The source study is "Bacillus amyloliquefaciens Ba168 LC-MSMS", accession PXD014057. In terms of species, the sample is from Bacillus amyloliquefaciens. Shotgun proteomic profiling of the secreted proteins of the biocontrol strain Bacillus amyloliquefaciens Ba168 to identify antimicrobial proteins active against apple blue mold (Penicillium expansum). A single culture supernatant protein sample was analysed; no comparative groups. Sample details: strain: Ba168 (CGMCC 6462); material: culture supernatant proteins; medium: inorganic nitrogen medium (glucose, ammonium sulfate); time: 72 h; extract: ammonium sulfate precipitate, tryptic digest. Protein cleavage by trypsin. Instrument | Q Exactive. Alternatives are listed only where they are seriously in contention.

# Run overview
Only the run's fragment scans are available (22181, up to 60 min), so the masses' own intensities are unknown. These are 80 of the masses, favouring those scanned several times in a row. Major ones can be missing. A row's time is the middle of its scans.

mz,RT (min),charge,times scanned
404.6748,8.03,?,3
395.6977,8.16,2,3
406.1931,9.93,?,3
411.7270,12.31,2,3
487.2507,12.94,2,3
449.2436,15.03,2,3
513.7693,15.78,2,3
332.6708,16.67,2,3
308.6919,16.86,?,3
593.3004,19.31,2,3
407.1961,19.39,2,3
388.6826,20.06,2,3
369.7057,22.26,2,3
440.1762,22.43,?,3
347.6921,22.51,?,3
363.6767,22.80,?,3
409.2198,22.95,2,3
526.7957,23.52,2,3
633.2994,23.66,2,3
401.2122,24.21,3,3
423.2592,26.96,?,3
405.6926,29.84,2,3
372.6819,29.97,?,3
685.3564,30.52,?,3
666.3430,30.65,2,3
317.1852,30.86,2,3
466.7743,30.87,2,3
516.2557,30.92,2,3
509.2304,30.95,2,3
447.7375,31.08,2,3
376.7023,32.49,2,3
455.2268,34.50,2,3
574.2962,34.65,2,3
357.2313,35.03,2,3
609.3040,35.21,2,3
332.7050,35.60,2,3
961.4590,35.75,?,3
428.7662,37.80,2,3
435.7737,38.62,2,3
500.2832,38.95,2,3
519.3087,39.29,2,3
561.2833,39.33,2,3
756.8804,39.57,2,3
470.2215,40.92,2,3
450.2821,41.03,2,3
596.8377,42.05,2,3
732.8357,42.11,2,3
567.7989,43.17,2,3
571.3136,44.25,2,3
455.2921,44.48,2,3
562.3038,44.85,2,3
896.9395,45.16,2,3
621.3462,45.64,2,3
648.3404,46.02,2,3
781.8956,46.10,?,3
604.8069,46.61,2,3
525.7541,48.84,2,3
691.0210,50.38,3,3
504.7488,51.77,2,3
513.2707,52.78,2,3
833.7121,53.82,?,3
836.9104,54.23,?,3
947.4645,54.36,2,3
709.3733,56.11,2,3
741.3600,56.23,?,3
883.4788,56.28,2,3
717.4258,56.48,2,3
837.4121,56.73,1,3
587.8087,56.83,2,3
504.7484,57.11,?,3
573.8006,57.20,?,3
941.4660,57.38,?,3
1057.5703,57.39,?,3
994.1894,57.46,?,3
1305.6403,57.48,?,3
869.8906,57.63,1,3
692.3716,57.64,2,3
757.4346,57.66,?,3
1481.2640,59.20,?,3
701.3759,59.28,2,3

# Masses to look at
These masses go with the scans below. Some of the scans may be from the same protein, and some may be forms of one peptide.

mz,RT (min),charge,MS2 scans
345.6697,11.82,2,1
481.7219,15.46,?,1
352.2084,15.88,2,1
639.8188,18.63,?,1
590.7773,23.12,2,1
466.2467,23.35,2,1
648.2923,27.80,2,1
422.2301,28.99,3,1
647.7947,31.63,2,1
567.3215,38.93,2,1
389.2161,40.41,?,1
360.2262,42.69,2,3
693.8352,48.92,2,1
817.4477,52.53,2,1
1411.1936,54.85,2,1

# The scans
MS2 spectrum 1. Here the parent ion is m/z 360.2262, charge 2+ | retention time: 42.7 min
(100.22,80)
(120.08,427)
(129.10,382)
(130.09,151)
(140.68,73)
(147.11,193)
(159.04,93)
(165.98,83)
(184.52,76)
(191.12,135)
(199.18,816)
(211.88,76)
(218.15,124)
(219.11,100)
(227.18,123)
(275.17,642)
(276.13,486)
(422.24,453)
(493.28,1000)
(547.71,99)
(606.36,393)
Match: LLAFGAK, probability 0.99
Protein: PQQ-binding-like beta-propeller repeat protein (PV946_07980, A0AAP4DIN9)
Peak annotations: 493.28 (y5); 199.18 (a2); 275.17 (y3); 276.13 (internal AFG); 422.24 (y4); 120.08 (Imm-F); 606.36 (y6); 129.10 (y1-H2O); 147.11 (y1); 130.09 (y1-NH3); 191.12 (internal AF-CO); 218.15 (y2); 227.18 (b2); 219.11 (internal AF)

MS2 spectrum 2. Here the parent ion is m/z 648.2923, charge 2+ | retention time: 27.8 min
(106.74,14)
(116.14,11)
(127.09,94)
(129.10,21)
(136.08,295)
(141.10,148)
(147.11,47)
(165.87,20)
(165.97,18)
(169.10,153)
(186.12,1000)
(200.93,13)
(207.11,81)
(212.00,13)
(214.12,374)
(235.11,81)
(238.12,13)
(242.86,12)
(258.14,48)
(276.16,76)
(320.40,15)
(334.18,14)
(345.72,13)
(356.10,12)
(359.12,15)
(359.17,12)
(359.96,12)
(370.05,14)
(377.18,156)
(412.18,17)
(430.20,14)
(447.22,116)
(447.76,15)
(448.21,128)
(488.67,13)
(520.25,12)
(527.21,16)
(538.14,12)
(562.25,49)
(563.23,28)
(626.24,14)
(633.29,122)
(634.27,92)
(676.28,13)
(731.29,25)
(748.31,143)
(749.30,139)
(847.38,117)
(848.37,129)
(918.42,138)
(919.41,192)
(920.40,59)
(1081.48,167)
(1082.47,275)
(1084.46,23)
Match: NVYAVDADGN(deam)EK, probability 0.80
Protein: PQQ-binding-like beta-propeller repeat protein (PV946_07980, A0AAP4DIN9), if the peptide is right
Peak annotations: 186.12 (a2); 214.12 (b2); 136.08 (Imm-Y); 1082.47 (y10); 919.41 (y9); 377.18 (b3); 749.30 (y7); 448.21 (y4); 634.27 (y6); 235.11 (internal YA); 207.11 (internal YA-CO); 276.16 (y2); 258.14 (y2-H2O); 147.11 (y1); 563.23 (y5); 731.29 (y7-H2O); 129.10 (y1-H2O); 359.12 (internal DADG); 430.20 (y4-H2O); 334.18 (internal VYA); 359.17 (b3-H2O)

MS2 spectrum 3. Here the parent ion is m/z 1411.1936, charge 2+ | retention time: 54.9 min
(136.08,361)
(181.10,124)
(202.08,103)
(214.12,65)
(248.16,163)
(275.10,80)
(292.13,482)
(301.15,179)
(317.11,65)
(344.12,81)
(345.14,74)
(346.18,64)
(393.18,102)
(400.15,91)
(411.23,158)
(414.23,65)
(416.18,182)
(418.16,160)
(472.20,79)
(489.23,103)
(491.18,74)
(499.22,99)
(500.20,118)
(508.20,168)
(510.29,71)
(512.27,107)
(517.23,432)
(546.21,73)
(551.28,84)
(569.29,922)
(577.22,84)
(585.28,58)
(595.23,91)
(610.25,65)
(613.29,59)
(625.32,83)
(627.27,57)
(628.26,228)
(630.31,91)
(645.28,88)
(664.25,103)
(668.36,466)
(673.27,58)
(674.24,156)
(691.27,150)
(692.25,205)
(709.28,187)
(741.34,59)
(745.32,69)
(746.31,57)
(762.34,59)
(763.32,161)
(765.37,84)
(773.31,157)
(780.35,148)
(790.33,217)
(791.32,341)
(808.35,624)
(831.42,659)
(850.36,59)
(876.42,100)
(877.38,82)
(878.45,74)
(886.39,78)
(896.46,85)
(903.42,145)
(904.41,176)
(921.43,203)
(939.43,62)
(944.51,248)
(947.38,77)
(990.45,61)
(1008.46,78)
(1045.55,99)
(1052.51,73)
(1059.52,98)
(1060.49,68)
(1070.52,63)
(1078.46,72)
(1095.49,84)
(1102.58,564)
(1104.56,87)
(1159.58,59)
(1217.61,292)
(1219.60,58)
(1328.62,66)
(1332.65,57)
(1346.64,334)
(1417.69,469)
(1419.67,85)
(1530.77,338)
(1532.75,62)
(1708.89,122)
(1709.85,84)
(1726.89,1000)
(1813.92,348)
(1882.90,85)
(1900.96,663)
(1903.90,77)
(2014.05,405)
Match: YQTDSNVISSPVLAEDGTLYVGTYTK, probability 0.99
Protein: PQQ-binding-like beta-propeller repeat protein (PV946_07980, A0AAP4DIN9)
Peak annotations: 1726.89 (y16); 569.29 (y5); 1900.96 (y18); 831.42 (y7); 808.35 (b7); 1102.58 (y10); 292.13 (b2); 1417.69 (y13); 668.36 (y6); 2014.05 (y19); 136.08 (Imm-Y); 1813.92 (y17); 791.32 (b7-NH3); 1530.77 (y14); 1346.64 (y12); 1217.61 (y11); 944.51 (y8); 790.33 (b7-H2O); 692.25 (b6-NH3); 921.43 (b8); 709.28 (b6); 416.18 (internal DSNV); 301.15 (internal SNV); 904.41 (b8-NH3); 508.20 (b4); 248.16 (y2); 418.16 (internal TDSN); 411.23 (y3); 691.27 (b6-H2O); 780.35 (a7); 903.42 (b8-H2O); 1708.89 (y16-H2O); 512.27 (y4); 202.08 (internal SN); 393.18 (b3); 1045.55 (y9); 595.23 (b5); 1095.49 (b10); 577.22 (b5-H2O); 551.28 (y5-H2O); 1709.85 (y16-NH3); 625.32 (internal PVLAED); 275.10 (b2-NH3); 1008.46 (b9); 491.18 (b4-NH3); 345.14 (internal QTD); 1078.46 (b10-NH3); 510.29 (internal PVLAE); 1328.62 (y12-H2O); 214.12 (internal NV); 414.23 (internal SNVI); 317.11 (internal DSN); 990.45 (b9-H2O)

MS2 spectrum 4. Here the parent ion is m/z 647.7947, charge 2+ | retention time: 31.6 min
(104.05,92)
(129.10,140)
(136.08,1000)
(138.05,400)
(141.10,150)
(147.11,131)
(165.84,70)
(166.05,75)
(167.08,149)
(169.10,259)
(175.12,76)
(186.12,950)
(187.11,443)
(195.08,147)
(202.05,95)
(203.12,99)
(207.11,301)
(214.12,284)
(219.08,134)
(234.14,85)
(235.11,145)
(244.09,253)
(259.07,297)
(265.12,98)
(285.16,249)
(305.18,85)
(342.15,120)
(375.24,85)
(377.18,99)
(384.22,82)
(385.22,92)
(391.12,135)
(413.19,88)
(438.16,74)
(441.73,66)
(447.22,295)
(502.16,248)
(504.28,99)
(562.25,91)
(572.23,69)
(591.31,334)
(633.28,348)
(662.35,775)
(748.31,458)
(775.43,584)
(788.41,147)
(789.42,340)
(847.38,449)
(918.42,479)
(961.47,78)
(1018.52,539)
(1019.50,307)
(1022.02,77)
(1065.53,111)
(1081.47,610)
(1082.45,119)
Match: NVYAVDADGNEK, probability 0.90
Protein: PQQ-binding-like beta-propeller repeat protein (PV946_07980, A0AAP4DIN9)
Peak annotations: 136.08 (Imm-Y); 186.12 (a2); 1081.47 (y10); 918.42 (y9); 748.31 (y7); 847.38 (y8); 633.28 (y6); 447.22 (y4); 214.12 (b2); 244.09 (internal ADG); 129.10 (y1-H2O); 147.11 (y1); 377.18 (b3); 562.25 (y5)

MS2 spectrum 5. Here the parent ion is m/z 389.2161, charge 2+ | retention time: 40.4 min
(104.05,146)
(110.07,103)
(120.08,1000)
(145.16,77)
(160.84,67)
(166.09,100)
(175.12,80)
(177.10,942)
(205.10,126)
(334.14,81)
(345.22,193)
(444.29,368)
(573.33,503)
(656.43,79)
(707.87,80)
Match: GFEVIGR, probability 0.98
Protein: Transcriptional regulator CcpN (ccpN, A0A9Q3LCI2)
Peak annotations: 120.08 (Imm-F); 177.10 (a2); 573.33 (y5); 444.29 (y4); 345.22 (y3); 205.10 (b2); 334.14 (b3); 175.12 (y1)

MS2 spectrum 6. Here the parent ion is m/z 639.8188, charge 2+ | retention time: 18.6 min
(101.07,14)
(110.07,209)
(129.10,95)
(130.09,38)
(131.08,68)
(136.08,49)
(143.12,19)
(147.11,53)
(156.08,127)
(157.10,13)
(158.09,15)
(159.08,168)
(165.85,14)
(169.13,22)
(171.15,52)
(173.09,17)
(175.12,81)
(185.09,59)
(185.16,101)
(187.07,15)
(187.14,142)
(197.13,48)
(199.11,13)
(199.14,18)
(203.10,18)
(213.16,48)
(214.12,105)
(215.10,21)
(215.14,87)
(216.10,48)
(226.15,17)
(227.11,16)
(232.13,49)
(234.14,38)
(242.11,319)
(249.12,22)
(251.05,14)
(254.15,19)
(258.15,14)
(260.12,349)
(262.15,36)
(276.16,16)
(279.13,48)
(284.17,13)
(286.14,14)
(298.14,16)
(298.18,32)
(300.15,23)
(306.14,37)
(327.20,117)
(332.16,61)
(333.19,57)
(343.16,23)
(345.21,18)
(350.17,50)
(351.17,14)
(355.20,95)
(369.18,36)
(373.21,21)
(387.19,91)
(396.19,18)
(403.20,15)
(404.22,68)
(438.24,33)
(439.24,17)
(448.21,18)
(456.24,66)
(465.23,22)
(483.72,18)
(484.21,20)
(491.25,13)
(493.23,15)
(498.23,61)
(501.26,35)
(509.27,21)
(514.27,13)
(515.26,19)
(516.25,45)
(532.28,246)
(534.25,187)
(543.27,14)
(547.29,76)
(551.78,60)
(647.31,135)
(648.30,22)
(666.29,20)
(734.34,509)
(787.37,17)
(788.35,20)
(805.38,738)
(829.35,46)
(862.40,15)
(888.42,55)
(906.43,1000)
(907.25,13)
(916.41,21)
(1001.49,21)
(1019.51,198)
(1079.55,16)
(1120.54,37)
Match: TGTLTASDQAGTR, probability 0.99
Protein: Flagellar hook-basal body protein (PV946_06315, A0AAP3YCW2)
Peak annotations: 906.43 (y9); 805.38 (y8); 734.34 (y7); 260.12 (b3); 242.11 (b3-H2O); 532.28 (y5); 1019.51 (y10); 159.08 (b2); 187.14 (internal TL-CO); 647.31 (y6); 355.20 (b4-H2O); 215.14 (internal TL); 175.12 (y1); 131.08 (a2); 404.22 (y4); 456.24 (b5-H2O); 551.78 (y11-H2O++); 333.19 (y3); 888.42 (y9-H2O); 232.13 (a3); 197.13 (internal TL-H2O); 501.26 (y10-H2O++); 373.21 (b4); 788.35 (y8-NH3); 515.26 (y5-NH3); 345.21 (a4); 787.37 (y8-H2O); 173.09 (internal TA); 403.20 (y8++); 158.09 (y1-NH3); 101.07 (Imm-Q); 514.27 (y5-H2O)

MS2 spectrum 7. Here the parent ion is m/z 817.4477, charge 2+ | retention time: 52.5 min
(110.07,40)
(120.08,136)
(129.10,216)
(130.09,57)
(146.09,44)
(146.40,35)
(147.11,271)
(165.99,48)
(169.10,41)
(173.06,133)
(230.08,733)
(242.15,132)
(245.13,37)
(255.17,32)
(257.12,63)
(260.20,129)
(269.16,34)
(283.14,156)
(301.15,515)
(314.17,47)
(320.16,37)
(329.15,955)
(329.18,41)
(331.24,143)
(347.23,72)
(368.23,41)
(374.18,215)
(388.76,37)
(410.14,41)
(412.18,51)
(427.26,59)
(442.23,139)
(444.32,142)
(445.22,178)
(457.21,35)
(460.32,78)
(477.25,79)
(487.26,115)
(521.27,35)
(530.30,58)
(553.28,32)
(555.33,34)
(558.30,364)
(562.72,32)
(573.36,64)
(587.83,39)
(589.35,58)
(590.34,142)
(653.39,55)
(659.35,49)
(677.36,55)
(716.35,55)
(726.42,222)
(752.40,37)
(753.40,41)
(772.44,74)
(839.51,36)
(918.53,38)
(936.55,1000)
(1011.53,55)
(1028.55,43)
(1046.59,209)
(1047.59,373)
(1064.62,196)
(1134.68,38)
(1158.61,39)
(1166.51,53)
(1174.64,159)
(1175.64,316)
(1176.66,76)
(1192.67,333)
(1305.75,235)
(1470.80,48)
Match: DGGVIQQPLHELSIK, probability 0.99
Protein: Large ribosomal subunit protein bL25 (rplY, A0AAP4DK25)
Peak annotations: 936.55 (y8); 329.15 (b4); 230.08 (b3); 301.15 (a4); 1047.59 (y9-NH3); 1192.67 (y10); 1175.64 (y10-NH3); 147.11 (y1); 1305.75 (y11); 726.42 (y6); 129.10 (y1-H2O); 1046.59 (y9-H2O); 1064.62 (y9); 1174.64 (y10-H2O); 442.23 (b5); 173.06 (b2); 242.15 (internal IQ); 260.20 (y2); 477.25 (internal PLHE); 460.32 (y4); 347.23 (y3); 257.12 (internal QQ); 589.35 (y5); 130.09 (y1-NH3); 677.36 (internal PLHELS); 653.39 (y11++); 110.07 (Imm-H); 587.83 (y10-H2O++); 918.53 (y8-H2O); 839.51 (y7)

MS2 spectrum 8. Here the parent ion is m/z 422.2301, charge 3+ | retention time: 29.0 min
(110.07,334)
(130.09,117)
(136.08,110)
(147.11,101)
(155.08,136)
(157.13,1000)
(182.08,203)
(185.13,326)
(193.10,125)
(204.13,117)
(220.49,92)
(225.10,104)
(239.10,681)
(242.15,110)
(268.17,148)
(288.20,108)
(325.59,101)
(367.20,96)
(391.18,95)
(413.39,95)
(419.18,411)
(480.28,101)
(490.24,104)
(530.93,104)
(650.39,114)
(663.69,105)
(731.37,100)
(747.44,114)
Match: HSGHVPGIIYGK, probability 0.99
Protein: Large ribosomal subunit protein bL25 (rplY, A0AAP4DK25)
Peak annotations: 419.18 (b4); 110.07 (Imm-H); 268.17 (internal PGI); 130.09 (y1-NH3); 204.13 (y2); 747.44 (y7); 650.39 (y6); 136.08 (Imm-Y); 225.10 (b2); 480.28 (y4); 147.11 (y1); 367.20 (y3); 391.18 (a4)

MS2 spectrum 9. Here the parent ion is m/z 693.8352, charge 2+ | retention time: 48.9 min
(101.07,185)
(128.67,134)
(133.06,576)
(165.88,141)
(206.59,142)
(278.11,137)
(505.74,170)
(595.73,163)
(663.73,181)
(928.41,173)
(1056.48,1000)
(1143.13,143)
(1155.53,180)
Match: NELTHADFQVVN, probability 0.75
Protein: Large ribosomal subunit protein bL25 (rplY, A0AAP4DK25), if the peptide is right
Peak annotations: 1056.48 (b9); 133.06 (y1); 101.07 (Imm-Q); 1155.53 (b10); 928.41 (b8)

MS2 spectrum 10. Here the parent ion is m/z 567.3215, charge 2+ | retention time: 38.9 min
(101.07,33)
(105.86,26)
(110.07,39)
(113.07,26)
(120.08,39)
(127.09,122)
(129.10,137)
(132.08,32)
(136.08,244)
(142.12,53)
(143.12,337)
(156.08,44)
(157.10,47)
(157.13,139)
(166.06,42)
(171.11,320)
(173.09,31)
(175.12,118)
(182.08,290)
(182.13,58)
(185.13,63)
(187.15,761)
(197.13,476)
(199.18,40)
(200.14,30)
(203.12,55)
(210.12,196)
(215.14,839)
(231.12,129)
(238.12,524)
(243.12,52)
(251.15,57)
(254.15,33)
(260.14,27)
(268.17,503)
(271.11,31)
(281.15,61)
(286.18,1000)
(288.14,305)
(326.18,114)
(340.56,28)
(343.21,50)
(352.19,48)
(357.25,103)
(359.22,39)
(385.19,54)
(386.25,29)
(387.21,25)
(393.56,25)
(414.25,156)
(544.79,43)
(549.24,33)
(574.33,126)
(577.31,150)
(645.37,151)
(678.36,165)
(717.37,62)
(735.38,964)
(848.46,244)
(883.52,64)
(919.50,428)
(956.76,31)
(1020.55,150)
Match: ITAIGTYAPAR, probability 0.99
Protein: Beta-ketoacyl-[acyl-carrier-protein] synthase III (fabH, A0AAP7NB96)
Peak annotations: 286.18 (b3); 735.38 (y7); 215.14 (b2); 187.15 (a2); 268.17 (b3-H2O); 197.13 (b2-H2O); 919.50 (y9); 143.12 (internal IG-CO); 171.11 (internal IG); 136.08 (Imm-Y); 848.46 (y8); 678.36 (y6); 414.25 (y4); 1020.55 (y10); 577.31 (y5); 157.13 (internal AI-CO); 175.12 (y1); 326.18 (y3-NH3); 185.13 (internal AI); 717.37 (y7-H2O); 343.21 (y3); 173.09 (internal TA)

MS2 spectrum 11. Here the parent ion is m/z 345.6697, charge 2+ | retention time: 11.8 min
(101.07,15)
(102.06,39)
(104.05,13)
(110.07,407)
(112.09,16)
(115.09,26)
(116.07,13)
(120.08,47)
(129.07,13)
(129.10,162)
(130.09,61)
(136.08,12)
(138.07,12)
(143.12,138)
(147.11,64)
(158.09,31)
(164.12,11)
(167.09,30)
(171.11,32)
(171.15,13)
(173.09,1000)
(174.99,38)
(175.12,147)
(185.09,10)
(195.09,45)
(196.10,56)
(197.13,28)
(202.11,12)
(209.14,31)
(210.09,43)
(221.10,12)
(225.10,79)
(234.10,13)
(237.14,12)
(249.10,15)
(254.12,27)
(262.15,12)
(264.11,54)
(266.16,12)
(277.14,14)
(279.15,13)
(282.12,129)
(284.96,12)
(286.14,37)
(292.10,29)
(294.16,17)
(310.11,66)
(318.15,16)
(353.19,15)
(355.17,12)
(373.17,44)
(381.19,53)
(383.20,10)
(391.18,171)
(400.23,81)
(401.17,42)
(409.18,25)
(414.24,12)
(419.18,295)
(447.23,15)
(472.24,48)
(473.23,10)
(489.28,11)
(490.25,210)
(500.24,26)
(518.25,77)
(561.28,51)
Compared with scan 8, this peptide measures about 574.34 Da lighter. Shared peaks include that scan's b2 and b4. Moved by the same mass: that scan's y7 to 173.09 (y2 here).
Match: HSGHVPG, probability 0.85
Protein: Large ribosomal subunit protein bL25 (rplY, A0AAP4DK25)
Peak annotations: 173.09 (y2); 110.07 (Imm-H); 419.18 (b4); 490.25 (a5); 391.18 (a4); 282.12 (b3); 225.10 (b2); 518.25 (b5); 264.11 (b3-H2O); 381.19 (internal SGHV); 195.09 (internal GH); 210.09 (b4++); 401.17 (b4-H2O); 209.14 (internal HV-CO); 167.09 (internal GH-CO); 197.13 (internal VP); 254.12 (a3); 500.24 (b5-H2O); 277.14 (y6++); 237.14 (internal HV)

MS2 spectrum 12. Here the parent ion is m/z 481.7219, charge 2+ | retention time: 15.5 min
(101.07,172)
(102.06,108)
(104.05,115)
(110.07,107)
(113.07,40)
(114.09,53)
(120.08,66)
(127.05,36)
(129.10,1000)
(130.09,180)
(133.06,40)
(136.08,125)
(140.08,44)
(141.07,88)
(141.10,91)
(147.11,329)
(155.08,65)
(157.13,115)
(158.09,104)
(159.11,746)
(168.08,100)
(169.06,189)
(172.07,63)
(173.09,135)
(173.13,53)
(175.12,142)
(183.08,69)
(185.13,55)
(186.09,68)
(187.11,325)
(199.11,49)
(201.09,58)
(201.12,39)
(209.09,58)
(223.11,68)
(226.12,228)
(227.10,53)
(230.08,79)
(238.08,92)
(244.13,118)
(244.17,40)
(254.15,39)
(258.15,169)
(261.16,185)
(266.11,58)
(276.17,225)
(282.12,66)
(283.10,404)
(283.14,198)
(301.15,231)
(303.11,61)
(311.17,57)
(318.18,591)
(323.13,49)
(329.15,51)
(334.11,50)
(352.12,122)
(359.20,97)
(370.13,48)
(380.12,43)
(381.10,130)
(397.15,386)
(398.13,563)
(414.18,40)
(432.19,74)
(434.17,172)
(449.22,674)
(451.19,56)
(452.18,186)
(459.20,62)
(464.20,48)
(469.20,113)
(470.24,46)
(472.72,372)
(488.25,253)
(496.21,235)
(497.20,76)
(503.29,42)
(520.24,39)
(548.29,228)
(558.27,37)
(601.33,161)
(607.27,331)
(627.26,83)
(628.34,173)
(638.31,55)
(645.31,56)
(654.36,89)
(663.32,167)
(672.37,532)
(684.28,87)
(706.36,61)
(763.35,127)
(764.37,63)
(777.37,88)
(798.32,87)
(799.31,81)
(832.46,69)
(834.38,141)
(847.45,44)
Match: QGNDVMGNK, probability 0.99
Protein: Protein RecA (recA, Q8GJG2)
Peak annotations: 129.10 (y1-H2O); 449.22 (y4); 318.18 (y3); 398.13 (b4-NH3); 283.10 (b3-NH3); 397.15 (b4-H2O); 472.72 (p-H2O++); 147.11 (y1); 496.21 (b5-H2O); 301.15 (y3-NH3); 548.29 (y5); 169.06 (b2-NH3); 261.16 (y2); 130.09 (y1-NH3); 101.07 (a1); 663.32 (y6); 834.38 (y8); 244.13 (y2-NH3); 104.05 (Imm-M); 158.09 (a2); 168.08 (b2-H2O); 684.28 (b7-H2O); 798.32 (b8-H2O); 627.26 (b6-H2O); 799.31 (b8-NH3); 230.08 (internal ND); 497.20 (b5-NH3); 432.19 (y4-NH3); 186.09 (b2); 282.12 (b3-H2O); 172.07 (internal GN); 303.11 (internal MGN); 329.15 (internal NDV)

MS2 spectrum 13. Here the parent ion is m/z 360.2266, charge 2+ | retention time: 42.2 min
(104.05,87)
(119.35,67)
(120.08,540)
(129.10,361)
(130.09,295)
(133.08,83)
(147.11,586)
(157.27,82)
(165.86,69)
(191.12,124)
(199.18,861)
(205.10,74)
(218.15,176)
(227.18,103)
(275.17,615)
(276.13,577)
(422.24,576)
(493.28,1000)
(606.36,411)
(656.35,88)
Same precursor as scan 1. Recurring here: that scan's b2, y1, y2, y3, y4, y5 and y6.
Match: LLAFGAK, probability 0.99
Protein: PQQ-binding-like beta-propeller repeat protein (PV946_07980, A0AAP4DIN9)
Peak annotations: 493.28 (y5); 199.18 (a2); 275.17 (y3); 147.11 (y1); 276.13 (internal AFG); 422.24 (y4); 120.08 (Imm-F); 606.36 (y6); 129.10 (y1-H2O); 130.09 (y1-NH3); 218.15 (y2); 227.18 (b2); 205.10 (internal FG)

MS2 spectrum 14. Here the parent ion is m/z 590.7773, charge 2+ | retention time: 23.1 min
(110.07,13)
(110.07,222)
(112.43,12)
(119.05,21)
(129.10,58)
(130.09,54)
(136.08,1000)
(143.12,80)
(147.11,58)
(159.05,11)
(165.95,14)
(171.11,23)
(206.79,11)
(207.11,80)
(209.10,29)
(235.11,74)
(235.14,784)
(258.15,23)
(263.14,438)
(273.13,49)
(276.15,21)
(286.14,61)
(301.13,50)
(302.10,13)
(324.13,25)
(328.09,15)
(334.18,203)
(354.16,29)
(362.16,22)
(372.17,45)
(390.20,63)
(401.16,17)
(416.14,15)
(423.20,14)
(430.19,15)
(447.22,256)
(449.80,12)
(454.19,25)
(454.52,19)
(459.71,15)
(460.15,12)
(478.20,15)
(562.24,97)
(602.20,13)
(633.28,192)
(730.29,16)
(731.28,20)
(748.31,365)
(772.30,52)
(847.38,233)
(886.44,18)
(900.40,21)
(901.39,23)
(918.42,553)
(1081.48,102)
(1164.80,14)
Compared with scan 4, this peptide measures about 114.03 Da lighter. Recurring here: that scan's y1, y4, y5, y6, y7, y8, y9 and y10.
Match: VYAVDADGNEK, probability 0.99
Protein: PQQ-binding-like beta-propeller repeat protein (PV946_07980, A0AAP4DIN9)
Peak annotations: 136.08 (Imm-Y); 235.14 (a2); 918.42 (y9); 263.14 (b2); 748.31 (y7); 447.22 (y4); 847.38 (y8); 334.18 (b3); 633.28 (y6); 1081.48 (y10); 562.24 (y5); 207.11 (internal YA-CO); 143.12 (internal AV-CO); 235.11 (internal YA); 390.20 (y3); 286.14 (internal AVD); 147.11 (y1); 129.10 (y1-H2O); 130.09 (y1-NH3); 901.39 (y9-NH3); 258.15 (y2-H2O); 171.11 (internal AV); 276.15 (y2); 731.28 (y7-NH3); 401.16 (internal VDAD); 730.29 (y7-H2O); 459.71 (y9++); 430.19 (y4-NH3); 416.14 (internal DGNE); 302.10 (internal DAD)

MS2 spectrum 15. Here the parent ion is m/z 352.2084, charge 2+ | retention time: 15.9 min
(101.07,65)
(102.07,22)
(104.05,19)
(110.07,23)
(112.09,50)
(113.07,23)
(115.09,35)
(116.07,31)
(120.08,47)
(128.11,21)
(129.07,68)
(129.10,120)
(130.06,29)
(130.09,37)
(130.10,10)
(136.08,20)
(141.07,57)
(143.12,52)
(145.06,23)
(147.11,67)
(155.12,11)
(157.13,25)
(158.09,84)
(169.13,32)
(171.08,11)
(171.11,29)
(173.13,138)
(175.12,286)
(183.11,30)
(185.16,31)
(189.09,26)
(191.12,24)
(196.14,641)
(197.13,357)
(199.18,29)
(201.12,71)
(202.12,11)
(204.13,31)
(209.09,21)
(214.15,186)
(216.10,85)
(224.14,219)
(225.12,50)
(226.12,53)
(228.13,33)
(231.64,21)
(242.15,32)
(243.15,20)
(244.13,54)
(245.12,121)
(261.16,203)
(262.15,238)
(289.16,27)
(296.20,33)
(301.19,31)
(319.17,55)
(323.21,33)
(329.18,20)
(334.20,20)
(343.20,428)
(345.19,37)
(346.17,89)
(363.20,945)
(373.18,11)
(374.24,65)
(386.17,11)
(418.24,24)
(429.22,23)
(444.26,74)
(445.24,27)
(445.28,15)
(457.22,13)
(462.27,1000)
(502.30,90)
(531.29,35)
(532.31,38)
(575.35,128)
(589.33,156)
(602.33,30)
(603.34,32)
Match: LSGAINK picked at isotope +1, probability 0.90
Protein: Protein RecA (recA, Q8GJG2)
Peak annotations: 261.16 (y2); 589.33 (y6); 173.13 (a2); 129.10 (y1-H2O); 502.30 (y5); 201.12 (b2); 147.11 (y1); 374.24 (y3); 244.13 (y2-NH3); 130.09 (y1-NH3); 301.19 (a4); 183.11 (b2-H2O); 329.18 (b4); 243.15 (y2-H2O)

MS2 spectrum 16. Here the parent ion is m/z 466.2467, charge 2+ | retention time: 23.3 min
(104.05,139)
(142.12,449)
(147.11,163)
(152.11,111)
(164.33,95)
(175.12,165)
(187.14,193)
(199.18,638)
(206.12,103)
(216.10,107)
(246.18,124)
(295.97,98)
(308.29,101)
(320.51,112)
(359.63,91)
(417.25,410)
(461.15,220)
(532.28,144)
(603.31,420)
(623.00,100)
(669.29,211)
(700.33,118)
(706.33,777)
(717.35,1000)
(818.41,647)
Match: LTNADLER, probability 0.99
Protein: Beta-ketoacyl-[acyl-carrier-protein] synthase III (fabH, A0AAP7NB96)
Peak annotations: 717.35 (y6); 818.41 (y7); 603.31 (y5); 417.25 (y3); 187.14 (a2); 175.12 (y1); 532.28 (y4); 700.33 (y6-NH3); 216.10 (internal TN)

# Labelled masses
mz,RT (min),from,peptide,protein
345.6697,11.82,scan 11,HSGHVPG,rplY
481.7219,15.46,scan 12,QGNDVMGNK,recA
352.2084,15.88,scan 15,LSGAINK picked at isotope +1,recA
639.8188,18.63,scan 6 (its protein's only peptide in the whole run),TGTLTASDQAGTR,Flagellar hook-basal body protein (A0AAP3YCW2) (rests on one peptide)
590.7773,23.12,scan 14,VYAVDADGNEK,PQQ-binding-like beta-propeller repeat protein (A0AAP4DIN9)
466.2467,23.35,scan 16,LTNADLER,fabH
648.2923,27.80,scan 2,NVYAVDADGN(deam)EK (uncertain),"PQQ-binding-like beta-propeller repeat protein (A0AAP4DIN9), if the peptide is right"
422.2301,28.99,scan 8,HSGHVPGIIYGK,rplY
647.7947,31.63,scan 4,NVYAVDADGNEK,PQQ-binding-like beta-propeller repeat protein (A0AAP4DIN9)
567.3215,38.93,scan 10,ITAIGTYAPAR,fabH
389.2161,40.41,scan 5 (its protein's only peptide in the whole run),GFEVIGR,ccpN (rests on one peptide)
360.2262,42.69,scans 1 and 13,LLAFGAK,PQQ-binding-like beta-propeller repeat protein (A0AAP4DIN9)
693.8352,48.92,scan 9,NELTHADFQVVN (uncertain),"rplY, if the peptide is right"
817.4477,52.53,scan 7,DGGVIQQPLHELSIK,rplY
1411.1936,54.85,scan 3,YQTDSNVISSPVLAEDGTLYVGTYTK,PQQ-binding-like beta-propeller repeat protein (A0AAP4DIN9)

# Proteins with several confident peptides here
- Scans 1, 3, 4, 13 and 14: 4 peptides of PQQ-binding-like beta-propeller repeat protein (PV946_07980, A0AAP4DIN9). These scans cover residues 359-370 and 373-405 of its 406 residues. Scan 2 may belong here too.
- Scans 7, 8 and 11: 3 peptides of Large ribosomal subunit protein bL25 (rplY, A0AAP4DK25). These scans cover residues 22-33 and 116-130 of its 202 residues. Scan 9 may belong here too.
- Scans 10 and 16: 2 peptides of Beta-ketoacyl-[acyl-carrier-protein] synthase III (fabH, A0AAP7NB96). These scans cover residues 6-16 and 18-25 of its 325 residues.
- Scans 12 and 15: 2 peptides of Protein RecA (recA, Q8GJG2). These scans cover residues 176-182 and 231-239 of its 347 residues.